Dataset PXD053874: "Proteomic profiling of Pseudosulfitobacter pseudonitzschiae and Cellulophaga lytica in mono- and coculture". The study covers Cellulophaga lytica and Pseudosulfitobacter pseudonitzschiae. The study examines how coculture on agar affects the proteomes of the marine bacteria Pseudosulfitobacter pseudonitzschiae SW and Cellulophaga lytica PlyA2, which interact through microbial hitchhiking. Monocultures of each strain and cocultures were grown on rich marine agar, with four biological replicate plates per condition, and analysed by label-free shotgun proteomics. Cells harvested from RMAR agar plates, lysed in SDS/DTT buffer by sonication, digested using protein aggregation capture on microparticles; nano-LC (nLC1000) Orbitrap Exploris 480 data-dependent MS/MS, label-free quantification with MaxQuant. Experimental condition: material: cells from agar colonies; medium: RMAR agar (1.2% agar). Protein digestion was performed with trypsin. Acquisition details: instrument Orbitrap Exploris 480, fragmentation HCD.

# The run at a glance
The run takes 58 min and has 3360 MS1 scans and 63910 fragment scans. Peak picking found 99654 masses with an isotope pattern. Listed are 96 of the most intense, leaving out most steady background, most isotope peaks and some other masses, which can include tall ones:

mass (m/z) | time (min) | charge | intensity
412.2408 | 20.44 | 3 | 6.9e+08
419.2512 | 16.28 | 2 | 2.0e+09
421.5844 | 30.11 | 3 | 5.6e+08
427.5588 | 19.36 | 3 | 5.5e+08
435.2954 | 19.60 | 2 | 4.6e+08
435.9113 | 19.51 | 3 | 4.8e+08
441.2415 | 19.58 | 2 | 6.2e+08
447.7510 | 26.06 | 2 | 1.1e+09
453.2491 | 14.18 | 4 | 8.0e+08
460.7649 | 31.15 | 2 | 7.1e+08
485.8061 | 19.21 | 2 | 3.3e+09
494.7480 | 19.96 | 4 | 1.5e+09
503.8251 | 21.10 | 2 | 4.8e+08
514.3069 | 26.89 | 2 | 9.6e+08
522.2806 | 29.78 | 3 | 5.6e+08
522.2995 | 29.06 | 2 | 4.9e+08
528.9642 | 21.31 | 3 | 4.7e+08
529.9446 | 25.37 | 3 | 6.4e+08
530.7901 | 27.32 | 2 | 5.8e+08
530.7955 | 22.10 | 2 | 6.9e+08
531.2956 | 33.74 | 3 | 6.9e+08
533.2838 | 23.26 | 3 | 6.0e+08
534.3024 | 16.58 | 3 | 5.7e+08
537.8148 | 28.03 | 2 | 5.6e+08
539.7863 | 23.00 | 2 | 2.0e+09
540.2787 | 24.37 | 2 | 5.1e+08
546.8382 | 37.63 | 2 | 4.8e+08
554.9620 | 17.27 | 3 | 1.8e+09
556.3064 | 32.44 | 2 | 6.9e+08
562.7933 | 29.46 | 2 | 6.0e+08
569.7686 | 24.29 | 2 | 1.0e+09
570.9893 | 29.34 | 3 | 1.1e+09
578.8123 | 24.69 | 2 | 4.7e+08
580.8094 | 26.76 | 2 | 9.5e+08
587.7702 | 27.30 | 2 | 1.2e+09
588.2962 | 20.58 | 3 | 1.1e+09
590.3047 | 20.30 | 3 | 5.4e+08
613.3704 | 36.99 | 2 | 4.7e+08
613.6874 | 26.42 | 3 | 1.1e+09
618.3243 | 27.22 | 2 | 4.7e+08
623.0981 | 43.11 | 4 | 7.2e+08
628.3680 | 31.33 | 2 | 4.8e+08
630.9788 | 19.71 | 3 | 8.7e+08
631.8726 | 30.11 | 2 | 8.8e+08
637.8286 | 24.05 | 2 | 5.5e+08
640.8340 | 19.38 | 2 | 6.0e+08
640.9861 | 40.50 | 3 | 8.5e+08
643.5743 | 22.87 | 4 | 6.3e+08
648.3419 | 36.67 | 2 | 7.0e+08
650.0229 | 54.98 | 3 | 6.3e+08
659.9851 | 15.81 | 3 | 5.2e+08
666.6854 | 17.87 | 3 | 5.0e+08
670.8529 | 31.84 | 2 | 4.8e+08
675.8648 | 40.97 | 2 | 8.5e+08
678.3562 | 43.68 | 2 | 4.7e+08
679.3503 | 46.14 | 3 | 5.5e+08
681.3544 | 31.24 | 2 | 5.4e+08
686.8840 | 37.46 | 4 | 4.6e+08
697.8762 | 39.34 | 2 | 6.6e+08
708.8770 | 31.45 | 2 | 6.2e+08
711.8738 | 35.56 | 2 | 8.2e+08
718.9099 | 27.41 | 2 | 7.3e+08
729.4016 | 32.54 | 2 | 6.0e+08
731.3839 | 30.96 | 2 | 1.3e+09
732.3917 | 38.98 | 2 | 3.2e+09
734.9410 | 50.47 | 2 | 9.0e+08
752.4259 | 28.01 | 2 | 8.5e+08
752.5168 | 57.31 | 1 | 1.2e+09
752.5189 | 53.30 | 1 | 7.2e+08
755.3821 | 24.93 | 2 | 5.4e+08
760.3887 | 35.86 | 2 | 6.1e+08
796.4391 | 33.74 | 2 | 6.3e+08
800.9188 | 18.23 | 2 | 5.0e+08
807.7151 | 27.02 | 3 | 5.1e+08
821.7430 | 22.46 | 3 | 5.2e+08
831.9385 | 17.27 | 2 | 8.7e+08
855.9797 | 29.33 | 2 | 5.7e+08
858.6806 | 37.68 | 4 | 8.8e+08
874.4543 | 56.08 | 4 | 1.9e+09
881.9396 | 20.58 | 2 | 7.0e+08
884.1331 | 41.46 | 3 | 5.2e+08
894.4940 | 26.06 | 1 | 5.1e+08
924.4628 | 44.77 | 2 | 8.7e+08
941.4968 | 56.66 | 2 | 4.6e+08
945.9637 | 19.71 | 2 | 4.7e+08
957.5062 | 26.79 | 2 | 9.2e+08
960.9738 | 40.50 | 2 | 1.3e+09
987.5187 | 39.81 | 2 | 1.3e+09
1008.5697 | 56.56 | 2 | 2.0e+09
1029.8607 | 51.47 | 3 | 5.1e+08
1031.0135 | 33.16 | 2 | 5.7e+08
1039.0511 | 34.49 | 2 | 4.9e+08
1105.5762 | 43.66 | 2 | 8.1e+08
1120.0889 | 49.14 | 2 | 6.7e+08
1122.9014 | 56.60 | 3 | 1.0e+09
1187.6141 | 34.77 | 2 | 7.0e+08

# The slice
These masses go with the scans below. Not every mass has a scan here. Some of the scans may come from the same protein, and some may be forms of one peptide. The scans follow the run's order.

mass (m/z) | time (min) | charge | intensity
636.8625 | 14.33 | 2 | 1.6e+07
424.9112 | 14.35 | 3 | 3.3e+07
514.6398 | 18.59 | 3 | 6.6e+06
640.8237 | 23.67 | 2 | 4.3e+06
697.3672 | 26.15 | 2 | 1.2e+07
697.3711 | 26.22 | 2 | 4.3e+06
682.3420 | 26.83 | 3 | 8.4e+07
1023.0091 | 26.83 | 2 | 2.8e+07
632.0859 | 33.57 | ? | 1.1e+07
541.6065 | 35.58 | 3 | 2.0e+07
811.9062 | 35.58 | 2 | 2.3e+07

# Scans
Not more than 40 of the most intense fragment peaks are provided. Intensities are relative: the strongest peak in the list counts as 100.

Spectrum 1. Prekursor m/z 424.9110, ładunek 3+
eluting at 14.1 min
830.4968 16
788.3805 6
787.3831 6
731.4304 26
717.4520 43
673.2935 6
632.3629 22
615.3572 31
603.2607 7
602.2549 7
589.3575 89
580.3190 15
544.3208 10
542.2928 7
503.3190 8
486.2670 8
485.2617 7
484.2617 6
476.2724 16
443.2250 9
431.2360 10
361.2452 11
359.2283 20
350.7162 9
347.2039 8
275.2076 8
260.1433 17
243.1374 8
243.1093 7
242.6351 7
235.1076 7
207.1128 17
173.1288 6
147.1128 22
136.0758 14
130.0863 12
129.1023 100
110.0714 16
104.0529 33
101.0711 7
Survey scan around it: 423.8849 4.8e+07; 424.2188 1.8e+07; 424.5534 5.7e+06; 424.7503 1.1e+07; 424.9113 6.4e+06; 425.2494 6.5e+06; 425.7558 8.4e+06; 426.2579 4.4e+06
Identified fragments: {"147.1128": "y1 +K", "275.2076": "y2 +K", "503.3190": "y4 +EV", "632.3629": "y5 +E", "731.4304": "y6 +V", "830.4968": "y7 +V", "580.3190": "y10 2+ +SNQ", "443.2250": "b4", "542.2928": "b5 +V", "129.1023": "y1-H2O", "130.0863": "y1-NH3", "173.1288": "a2", "101.0711": "imm. Q"}
Top candidate: LSNQVVEEVKK
Posterior probability: 99%
Close rivals: nothing close
Another precursor seems to contribute: MKIDTIK (2+, m/z 424.75): b2 260.1433, y3 361.2452, y4 476.2724, y5 589.3575, y6 717.4520

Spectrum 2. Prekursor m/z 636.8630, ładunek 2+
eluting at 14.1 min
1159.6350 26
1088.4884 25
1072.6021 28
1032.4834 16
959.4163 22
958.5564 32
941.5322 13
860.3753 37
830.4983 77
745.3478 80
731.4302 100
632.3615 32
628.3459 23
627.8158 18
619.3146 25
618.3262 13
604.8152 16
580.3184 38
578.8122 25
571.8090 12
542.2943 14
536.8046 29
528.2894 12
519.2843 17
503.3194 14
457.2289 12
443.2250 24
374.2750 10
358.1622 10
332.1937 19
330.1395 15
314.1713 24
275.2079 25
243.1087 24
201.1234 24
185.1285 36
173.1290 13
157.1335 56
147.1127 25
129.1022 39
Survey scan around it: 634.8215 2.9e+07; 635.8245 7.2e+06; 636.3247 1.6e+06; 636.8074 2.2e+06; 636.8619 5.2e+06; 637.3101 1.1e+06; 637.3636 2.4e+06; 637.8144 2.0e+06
The same neutral mass as scan 1, at another charge and at about the same time. The peaks in common include scan 1's b5, y1, y2, y4, y5, y6, y7 and y10 2+.
Identified fragments: {"147.1127": "y1 +K", "275.2079": "y2 +K", "374.2750": "y3 +V", "503.3194": "y4 +E", "632.3615": "y5 +E", "731.4302": "y6 +V", "830.4983": "y7 +V", "958.5564": "y8 +Q", "1072.6021": "y9 +N", "536.8046": "y9 2+", "1159.6350": "y10 +S", "580.3184": "y10 2+", "201.1234": "b2 +LS", "443.2250": "b4 +NQ", "542.2943": "b5 +V", "129.1022": "y1-H2O", "941.5322": "y8-NH3", "528.2894": "y9-NH3 2+", "571.8090": "y10-NH3 2+", "173.1290": "a2", "628.3459": "precursor-NH3 2+", "243.1087": "int. NQ", "330.1395": "int. SNQ", "358.1622": "int. VEE", "457.2289": "int. VVEE"}
Top candidate: LSNQVVEEVKK
Posterior probability: 99%
Close rivals: nothing close

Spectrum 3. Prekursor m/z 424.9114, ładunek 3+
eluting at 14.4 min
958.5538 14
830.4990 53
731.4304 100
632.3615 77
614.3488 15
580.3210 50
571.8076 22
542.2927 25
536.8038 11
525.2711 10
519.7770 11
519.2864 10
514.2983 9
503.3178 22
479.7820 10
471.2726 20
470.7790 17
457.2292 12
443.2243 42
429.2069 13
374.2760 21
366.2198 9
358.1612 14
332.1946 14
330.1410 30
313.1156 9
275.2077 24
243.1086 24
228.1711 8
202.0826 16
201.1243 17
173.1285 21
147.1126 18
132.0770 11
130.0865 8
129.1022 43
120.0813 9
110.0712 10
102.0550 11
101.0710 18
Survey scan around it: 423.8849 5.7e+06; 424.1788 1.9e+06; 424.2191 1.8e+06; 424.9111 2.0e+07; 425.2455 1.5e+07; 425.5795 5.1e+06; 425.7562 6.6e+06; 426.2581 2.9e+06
Same neutral mass as scan 2, in a different charge state and at about the same time. Recurring here: that scan's y3, y4, y5, y6, y7, y8, y9 2+ and y10 2+.
Identified fragments: {"147.1126": "y1 +K", "275.2077": "y2 +K", "374.2760": "y3 +V", "503.3178": "y4 +E", "632.3615": "y5 +E", "731.4304": "y6 +V", "366.2198": "y6 2+", "830.4990": "y7 +V", "958.5538": "y8 +Q", "479.7820": "y8 2+", "536.8038": "y9 2+ +N", "580.3210": "y10 2+ +S", "201.1243": "b2 +LS", "443.2243": "b4 +NQ", "542.2927": "b5 +V", "129.1022": "y1-H2O", "130.0865": "y1-NH3", "614.3488": "y5-H2O", "470.7790": "y8-H2O 2+", "471.2726": "y8-NH3 2+", "571.8076": "y10-NH3 2+", "525.2711": "b5-NH3", "173.1285": "a2", "514.2983": "a5", "202.0826": "int. SN", "228.1711": "int. VK", "243.1086": "int. NQ", "330.1410": "int. SNQ", "358.1612": "int. VEE", "429.2069": "int. SNQV", "457.2292": "int. VVEE", "101.0710": "imm. Q", "102.0550": "imm. E"}
Top candidate: LSNQVVEEVKK
Posterior probability: 99%
Close rivals: nothing close

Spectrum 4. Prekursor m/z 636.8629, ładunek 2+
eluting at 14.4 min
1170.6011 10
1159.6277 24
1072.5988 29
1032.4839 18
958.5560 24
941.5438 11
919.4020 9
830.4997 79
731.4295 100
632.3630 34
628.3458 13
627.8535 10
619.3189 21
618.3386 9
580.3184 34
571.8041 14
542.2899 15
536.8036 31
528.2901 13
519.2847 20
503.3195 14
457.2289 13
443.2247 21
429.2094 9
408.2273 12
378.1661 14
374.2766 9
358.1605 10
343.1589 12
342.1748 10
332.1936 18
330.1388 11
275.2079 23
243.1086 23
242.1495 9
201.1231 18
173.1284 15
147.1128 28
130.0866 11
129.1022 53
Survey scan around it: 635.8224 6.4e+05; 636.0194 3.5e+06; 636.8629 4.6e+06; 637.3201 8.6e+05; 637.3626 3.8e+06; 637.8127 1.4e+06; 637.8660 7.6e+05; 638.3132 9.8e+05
The same neutral mass as scan 1, at another charge and at about the same time. Recurring here: scan 1's b5, y1, y2, y4, y5, y6, y7 and y10 2+.
Identified fragments: {"147.1128": "y1 +K", "275.2079": "y2 +K", "374.2766": "y3 +V", "503.3195": "y4 +E", "632.3630": "y5 +E", "731.4295": "y6 +V", "830.4997": "y7 +V", "958.5560": "y8 +Q", "1072.5988": "y9 +N", "536.8036": "y9 2+", "1159.6277": "y10 +S", "580.3184": "y10 2+", "201.1231": "b2 +LS", "443.2247": "b4 +NQ", "542.2899": "b5 +V", "129.1022": "y1-H2O", "130.0866": "y1-NH3", "528.2901": "y9-NH3 2+", "571.8041": "y10-NH3 2+", "173.1284": "a2", "627.8535": "precursor-H2O 2+", "628.3458": "precursor-NH3 2+", "243.1086": "int. NQ", "330.1388": "int. SNQ", "342.1748": "int. NQV", "358.1605": "int. VEE", "429.2094": "int. SNQV", "457.2289": "int. VVEE"}
Top candidate: LSNQVVEEVKK
Posterior probability: 99%
Close rivals: nothing close

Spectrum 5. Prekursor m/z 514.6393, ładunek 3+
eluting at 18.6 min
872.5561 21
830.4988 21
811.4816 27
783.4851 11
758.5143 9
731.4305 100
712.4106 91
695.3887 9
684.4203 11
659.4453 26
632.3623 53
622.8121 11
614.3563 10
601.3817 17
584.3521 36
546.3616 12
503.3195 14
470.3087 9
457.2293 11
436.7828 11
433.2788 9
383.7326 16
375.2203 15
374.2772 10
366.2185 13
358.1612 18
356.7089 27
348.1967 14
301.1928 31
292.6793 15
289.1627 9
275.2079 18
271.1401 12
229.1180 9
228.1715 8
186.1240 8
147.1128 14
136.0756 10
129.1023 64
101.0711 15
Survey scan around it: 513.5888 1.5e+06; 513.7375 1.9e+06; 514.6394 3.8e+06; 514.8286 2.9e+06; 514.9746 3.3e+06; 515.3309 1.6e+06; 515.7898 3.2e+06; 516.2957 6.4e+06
Compared with scan 3, this peptide measures about 269.18 Da heavier. Shared peaks include scan 3's y1, y2, y3, y4, y5, y6, y6 2+ and y7. Moved by the same mass: scan 3's b2 to 470.3087 (b4 here), b4 to 712.4106 (b6 here), b5 to 811.4816 (b7 here).
Identified fragments: {"147.1128": "y1 +K", "275.2079": "y2 +K", "374.2772": "y3 +V", "503.3195": "y4 +E", "632.3623": "y5 +E", "731.4305": "y6 +V", "366.2185": "y6 2+", "830.4988": "y7 +V", "470.3087": "b4", "584.3521": "b5 +N", "292.6793": "b5 2+", "712.4106": "b6 +Q", "356.7089": "b6 2+", "811.4816": "b7 +V", "129.1023": "y1-H2O", "614.3563": "y5-H2O", "695.3887": "b6-NH3", "348.1967": "b6-NH3 2+", "684.4203": "a6", "783.4851": "a7", "228.1715": "int. VK", "229.1180": "int. VE", "358.1612": "int. VEE", "457.2293": "int. VVEE", "101.0711": "imm. Q"}
Top candidate: LRLSNQVVEEVKK
Posterior probability: 99%
Close rivals: nothing close
Another precursor seems to contribute: GVNVLLGTKK (2+, m/z 514.83): b3 271.1401, y4 433.2788, y5 546.3616, y6 659.4453, y7 758.5143, y8 872.5561

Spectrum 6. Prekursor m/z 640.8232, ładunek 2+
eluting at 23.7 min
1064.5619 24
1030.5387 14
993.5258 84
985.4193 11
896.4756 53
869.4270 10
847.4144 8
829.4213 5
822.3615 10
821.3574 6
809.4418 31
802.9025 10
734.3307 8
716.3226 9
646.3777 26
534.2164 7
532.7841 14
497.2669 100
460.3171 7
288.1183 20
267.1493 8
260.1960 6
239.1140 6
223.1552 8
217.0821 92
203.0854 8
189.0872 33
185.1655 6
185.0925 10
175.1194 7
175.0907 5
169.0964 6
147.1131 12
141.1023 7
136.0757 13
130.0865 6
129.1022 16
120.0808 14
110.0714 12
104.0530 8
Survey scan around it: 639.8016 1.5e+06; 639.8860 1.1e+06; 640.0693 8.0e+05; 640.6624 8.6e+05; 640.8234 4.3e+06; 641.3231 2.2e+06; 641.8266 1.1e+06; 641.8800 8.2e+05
Identified fragments: {"147.1131": "y1 +K", "260.1960": "y2 +I", "460.3171": "y4 +SI", "646.3777": "y6 +GE", "809.4418": "y7 +Y", "896.4756": "y8 +S", "993.5258": "y9 +P", "497.2669": "y9 2+", "1064.5619": "y10 +A", "532.7841": "y10 2+", "217.0821": "b2 +SE", "288.1183": "b3 +A", "129.1022": "y1-H2O", "130.0865": "y1-NH3", "189.0872": "a2", "141.1023": "int. AP-CO", "169.0964": "int. AP", "185.0925": "int. PS", "534.2164": "int. PSYGE", "136.0757": "imm. Y"}
Top candidate: SEAPSYGESIIK
Posterior probability: 99%
Close rivals: nothing close

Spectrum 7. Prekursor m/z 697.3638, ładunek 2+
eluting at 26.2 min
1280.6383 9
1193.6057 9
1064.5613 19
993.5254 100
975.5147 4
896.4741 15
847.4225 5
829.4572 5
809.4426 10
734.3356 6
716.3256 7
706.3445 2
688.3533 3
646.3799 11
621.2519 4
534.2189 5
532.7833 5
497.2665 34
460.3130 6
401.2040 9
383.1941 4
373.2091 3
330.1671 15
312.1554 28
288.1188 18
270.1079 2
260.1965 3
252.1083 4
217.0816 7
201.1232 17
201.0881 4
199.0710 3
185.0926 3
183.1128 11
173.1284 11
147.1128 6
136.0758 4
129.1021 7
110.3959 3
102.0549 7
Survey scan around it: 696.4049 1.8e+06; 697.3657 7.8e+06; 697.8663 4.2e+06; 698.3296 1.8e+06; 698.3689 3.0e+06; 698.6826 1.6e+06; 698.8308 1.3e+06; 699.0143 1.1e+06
Against scan 6, this peptide measures about 113.08 Da heavier. Recurring here: that scan's y4, y6, y7, y8, y9, y9 2+, y10 and y10 2+. Shifted by that mass: scan 6's b2 to 330.1671 (b3 here), b3 to 401.2040 (b4 here).
Identified fragments: {"147.1128": "y1 +K", "260.1965": "y2 +I", "460.3130": "y4 +SI", "646.3799": "y6 +GE", "809.4426": "y7 +Y", "896.4741": "y8 +S", "993.5254": "y9 +P", "497.2665": "y9 2+", "1064.5613": "y10 +A", "532.7833": "y10 2+", "1193.6057": "y11 +E", "1280.6383": "y12 +S", "201.1232": "b2 +LS", "330.1671": "b3 +E", "401.2040": "b4 +A", "129.1021": "y1-H2O", "975.5147": "y9-H2O", "183.1128": "b2-H2O", "312.1554": "b3-H2O", "383.1941": "b4-H2O", "173.1284": "a2", "373.2091": "a4", "688.3533": "precursor-H2O 2+", "185.0926": "int. PS", "199.0710": "int. SE-H2O", "201.0881": "int. EA", "217.0816": "int. SE", "270.1079": "int. SEA-H2O", "288.1188": "int. SEA", "534.2189": "int. PSYGE", "621.2519": "int. PSYGES", "102.0549": "imm. E", "136.0758": "imm. Y"}
Top candidate: LSEAPSYGESIIK
Posterior probability: 99%
Close rivals: nothing close

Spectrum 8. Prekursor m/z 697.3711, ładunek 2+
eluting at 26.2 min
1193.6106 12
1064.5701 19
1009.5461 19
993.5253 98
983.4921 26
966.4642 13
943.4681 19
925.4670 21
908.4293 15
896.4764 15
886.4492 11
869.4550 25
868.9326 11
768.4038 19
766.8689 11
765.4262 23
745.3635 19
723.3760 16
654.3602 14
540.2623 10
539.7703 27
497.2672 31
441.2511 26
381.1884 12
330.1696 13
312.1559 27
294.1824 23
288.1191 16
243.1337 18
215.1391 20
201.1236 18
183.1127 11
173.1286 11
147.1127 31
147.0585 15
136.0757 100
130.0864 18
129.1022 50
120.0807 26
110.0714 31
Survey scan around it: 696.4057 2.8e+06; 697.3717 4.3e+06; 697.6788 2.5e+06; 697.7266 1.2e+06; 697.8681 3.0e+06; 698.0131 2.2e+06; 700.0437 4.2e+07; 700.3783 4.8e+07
The same precursor as scan 7 and at about the same time. Shared peaks include scan 7's b2, b3, y1, y8, y9, y9 2+, y10 and y11.
Identified fragments: {"147.1127": "y1 +K", "896.4764": "y8", "993.5253": "y9 +P", "497.2672": "y9 2+", "1064.5701": "y10 +A", "1193.6106": "y11 +E", "201.1236": "b2 +LS", "330.1696": "b3 +E", "129.1022": "y1-H2O", "130.0864": "y1-NH3", "183.1127": "b2-H2O", "312.1559": "b3-H2O", "173.1286": "a2", "288.1191": "int. SEA", "136.0757": "imm. Y"}
Top candidate: LSEAPSYGESIIK
Posterior probability: 90%
Close rivals: nothing close

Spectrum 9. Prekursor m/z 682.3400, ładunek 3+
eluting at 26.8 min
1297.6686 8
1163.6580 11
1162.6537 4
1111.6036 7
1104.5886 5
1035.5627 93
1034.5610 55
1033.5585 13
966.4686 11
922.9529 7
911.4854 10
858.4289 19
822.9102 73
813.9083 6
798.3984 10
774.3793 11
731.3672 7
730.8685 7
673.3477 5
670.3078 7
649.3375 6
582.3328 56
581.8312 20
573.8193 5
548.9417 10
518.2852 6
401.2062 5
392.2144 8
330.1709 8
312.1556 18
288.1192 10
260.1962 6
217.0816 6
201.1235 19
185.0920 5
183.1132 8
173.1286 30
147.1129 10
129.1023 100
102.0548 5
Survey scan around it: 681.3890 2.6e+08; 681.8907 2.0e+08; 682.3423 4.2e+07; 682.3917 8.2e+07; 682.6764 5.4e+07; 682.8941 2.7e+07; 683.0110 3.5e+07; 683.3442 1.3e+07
Against scan 8, the neutral mass is about 651.27 Da heavier. Recurring here: that scan's b2, b3 and y1. Shifted by that mass, divided by the ion's charge: that scan's y9 2+ to 822.9102 (y15 2+ here).
Identified fragments: {"147.1129": "y1 +K", "392.2144": "y4 +ASS", "670.3078": "y6 +YD", "798.3984": "y7 +K", "911.4854": "y8 +I", "1111.6036": "y10 +SI", "1297.6686": "y12 +GE", "649.3375": "y12 2+", "730.8685": "y13 2+ +Y", "774.3793": "y14 2+ +S", "822.9102": "y15 2+ +P", "858.4289": "y16 2+ +A", "922.9529": "y17 2+ +E", "966.4686": "y18 2+ +S", "201.1235": "b2 +LS", "330.1709": "b3 +E", "401.2062": "b4 +A", "129.1023": "y1-H2O", "813.9083": "y15-H2O 2+", "183.1132": "b2-H2O", "312.1556": "b3-H2O", "173.1286": "a2", "185.0920": "int. PS", "217.0816": "int. SE", "288.1192": "int. SEA", "102.0548": "imm. E", "731.3672": "y13 2+ M+1"}
Top candidate: LSEAPSYGESIIKYDASSK
Posterior probability: 99%
Close rivals: nothing close

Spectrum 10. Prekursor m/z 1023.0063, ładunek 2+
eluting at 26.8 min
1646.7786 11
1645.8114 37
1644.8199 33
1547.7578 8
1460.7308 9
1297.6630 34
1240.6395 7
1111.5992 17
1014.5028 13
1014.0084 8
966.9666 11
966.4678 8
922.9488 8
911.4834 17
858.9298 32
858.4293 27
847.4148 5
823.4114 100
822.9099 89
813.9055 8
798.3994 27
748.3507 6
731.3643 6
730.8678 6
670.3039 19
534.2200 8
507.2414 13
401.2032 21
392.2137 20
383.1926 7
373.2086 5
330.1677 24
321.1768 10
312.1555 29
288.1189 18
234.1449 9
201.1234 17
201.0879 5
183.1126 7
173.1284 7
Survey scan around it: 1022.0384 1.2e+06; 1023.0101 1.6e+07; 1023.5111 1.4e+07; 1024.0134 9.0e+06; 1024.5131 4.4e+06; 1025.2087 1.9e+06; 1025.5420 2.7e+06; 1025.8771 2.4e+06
Same neutral mass as scan 9, in a different charge state and at about the same time. Recurring here: scan 9's y8, y10, y12, y13 2+, y15 2+, y16 2+, y17 2+ and y18 2+.
Identified fragments: {"234.1449": "y2 +SK", "321.1768": "y3 +S", "392.2137": "y4 +A", "507.2414": "y5 +D", "670.3039": "y6 +Y", "798.3994": "y7 +K", "911.4834": "y8 +I", "1111.5992": "y10 +SI", "1240.6395": "y11 +E", "1297.6630": "y12 +G", "1460.7308": "y13 +Y", "730.8678": "y13 2+", "1547.7578": "y14 +S", "1644.8199": "y15 +P", "822.9099": "y15 2+", "858.4293": "y16 2+ +A", "922.9488": "y17 2+ +E", "966.4678": "y18 2+ +S", "201.1234": "b2 +LS", "330.1677": "b3 +E", "401.2032": "b4 +A", "748.3507": "b7 +PSY", "813.9055": "y15-H2O 2+", "183.1126": "b2-H2O", "312.1555": "b3-H2O", "383.1926": "b4-H2O", "173.1284": "a2", "373.2086": "a4", "1014.0084": "precursor-H2O 2+", "1014.5028": "precursor-NH3 2+", "201.0879": "int. EA", "288.1189": "int. SEA", "534.2200": "int. PSYGE", "731.3643": "y13 2+ M+1", "823.4114": "y15 2+ M+1", "858.9298": "y16 2+ M+1", "966.9666": "y18 2+ M+1", "1645.8114": "y15 M+1"}
Top candidate: LSEAPSYGESIIKYDASSK
Posterior probability: 99%
Close rivals: nothing close

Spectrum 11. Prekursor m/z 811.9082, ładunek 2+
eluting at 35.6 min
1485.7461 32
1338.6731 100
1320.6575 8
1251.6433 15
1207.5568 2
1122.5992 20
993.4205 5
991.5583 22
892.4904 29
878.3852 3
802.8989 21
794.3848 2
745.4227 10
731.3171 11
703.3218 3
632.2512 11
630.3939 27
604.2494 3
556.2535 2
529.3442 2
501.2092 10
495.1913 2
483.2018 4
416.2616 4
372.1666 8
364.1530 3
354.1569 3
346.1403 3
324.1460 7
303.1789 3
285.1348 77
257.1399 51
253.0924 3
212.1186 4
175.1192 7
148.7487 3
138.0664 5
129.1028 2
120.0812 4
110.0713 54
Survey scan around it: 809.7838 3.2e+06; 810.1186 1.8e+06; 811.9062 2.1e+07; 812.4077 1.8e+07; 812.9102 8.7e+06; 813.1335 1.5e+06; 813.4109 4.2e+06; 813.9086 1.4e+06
Identified fragments: {"175.1192": "y1 +R", "303.1789": "y2 +Q", "416.2616": "y3 +I", "529.3442": "y4 +I", "630.3939": "y5 +T", "745.4227": "y6 +D", "892.4904": "y7 +F", "991.5583": "y8 +V", "1122.5992": "y9 +M", "1251.6433": "y10 +E", "1338.6731": "y11 +S", "1485.7461": "y12 +F", "285.1348": "b2 +HF", "372.1666": "b3 +S", "501.2092": "b4 +E", "632.2512": "b5 +M", "731.3171": "b6 +V", "878.3852": "b7 +F", "993.4205": "b8 +D", "1207.5568": "b10 +TI", "1320.6575": "y11-H2O", "354.1569": "b3-H2O", "483.2018": "b4-H2O", "257.1399": "a2", "703.3218": "a6", "802.8989": "precursor-H2O 2+", "346.1403": "int. FSE-H2O", "364.1530": "int. FSE", "495.1913": "int. FSEM", "110.0713": "imm. H", "120.0812": "imm. F"}
Top candidate: HFSEMVFDTIIQR
Posterior probability: 99%
Close rivals: nothing close

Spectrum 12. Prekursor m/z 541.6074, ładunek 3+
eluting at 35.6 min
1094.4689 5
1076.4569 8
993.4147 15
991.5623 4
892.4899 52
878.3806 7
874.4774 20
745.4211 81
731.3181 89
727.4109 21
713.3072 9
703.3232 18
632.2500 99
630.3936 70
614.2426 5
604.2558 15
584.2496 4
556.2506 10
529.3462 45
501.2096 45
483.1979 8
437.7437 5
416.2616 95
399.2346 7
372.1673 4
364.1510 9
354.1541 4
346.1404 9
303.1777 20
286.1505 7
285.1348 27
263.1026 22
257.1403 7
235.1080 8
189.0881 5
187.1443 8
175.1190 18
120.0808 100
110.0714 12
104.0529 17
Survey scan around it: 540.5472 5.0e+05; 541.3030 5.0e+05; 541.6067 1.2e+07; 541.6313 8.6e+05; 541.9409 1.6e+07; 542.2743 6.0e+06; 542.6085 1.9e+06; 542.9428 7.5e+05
The same neutral mass as scan 11, at another charge and at about the same time. The peaks in common include that scan's y1, y2, y3, y4, y5, y6, y7 and y8.
Identified fragments: {"175.1190": "y1 +R", "303.1777": "y2 +Q", "416.2616": "y3 +I", "529.3462": "y4 +I", "630.3936": "y5 +T", "745.4211": "y6 +D", "892.4899": "y7 +F", "991.5623": "y8 +V", "285.1348": "b2 +HF", "372.1673": "b3 +S", "501.2096": "b4 +E", "632.2500": "b5 +M", "731.3181": "b6 +V", "878.3806": "b7 +F", "993.4147": "b8 +D", "1094.4689": "b9 +T", "286.1505": "y2-NH3", "399.2346": "y3-NH3", "727.4109": "y6-H2O", "874.4774": "y7-H2O", "437.7437": "y7-H2O 2+", "354.1541": "b3-H2O", "483.1979": "b4-H2O", "614.2426": "b5-H2O", "713.3072": "b6-H2O", "1076.4569": "b9-H2O", "257.1403": "a2", "604.2558": "a5", "703.3232": "a6", "235.1080": "int. FS", "263.1026": "int. FD", "346.1404": "int. FSE-H2O", "364.1510": "int. FSE", "104.0529": "imm. M", "110.0714": "imm. H", "120.0808": "imm. F"}
Top candidate: HFSEMVFDTIIQR
Posterior probability: 99%
Close rivals: nothing close

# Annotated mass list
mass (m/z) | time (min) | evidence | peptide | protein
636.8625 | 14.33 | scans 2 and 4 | LSNQVVEEVKK | Cobyrinic acid ac-diamide synthase (F0RH44)
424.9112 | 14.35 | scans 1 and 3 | LSNQVVEEVKK | Cobyrinic acid ac-diamide synthase (F0RH44)
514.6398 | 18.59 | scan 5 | LRLSNQVVEEVKK | Cobyrinic acid ac-diamide synthase (F0RH44)
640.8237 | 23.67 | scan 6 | SEAPSYGESIIK | Cobyrinic acid ac-diamide synthase (F0RH44)
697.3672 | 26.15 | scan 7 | LSEAPSYGESIIK | Cobyrinic acid ac-diamide synthase (F0RH44)
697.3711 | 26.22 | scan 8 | LSEAPSYGESIIK | Cobyrinic acid ac-diamide synthase (F0RH44)
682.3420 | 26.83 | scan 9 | LSEAPSYGESIIKYDASSK | Cobyrinic acid ac-diamide synthase (F0RH44)
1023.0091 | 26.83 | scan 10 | LSEAPSYGESIIKYDASSK | Cobyrinic acid ac-diamide synthase (F0RH44)
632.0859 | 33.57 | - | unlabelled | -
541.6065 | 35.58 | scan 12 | HFSEMVFDTIIQR | Cobyrinic acid ac-diamide synthase (F0RH44)
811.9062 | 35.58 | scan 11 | HFSEMVFDTIIQR | Cobyrinic acid ac-diamide synthase (F0RH44)

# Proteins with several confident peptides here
- Scans 1, 2, 3, 4, 5, 6, 7, 8, 9, 10, 11 and 12: 6 peptides of Cobyrinic acid ac-diamide synthase (Celly_0247, F0RH44). These scans cover residues 190-215 and 219-237 of its 257 residues.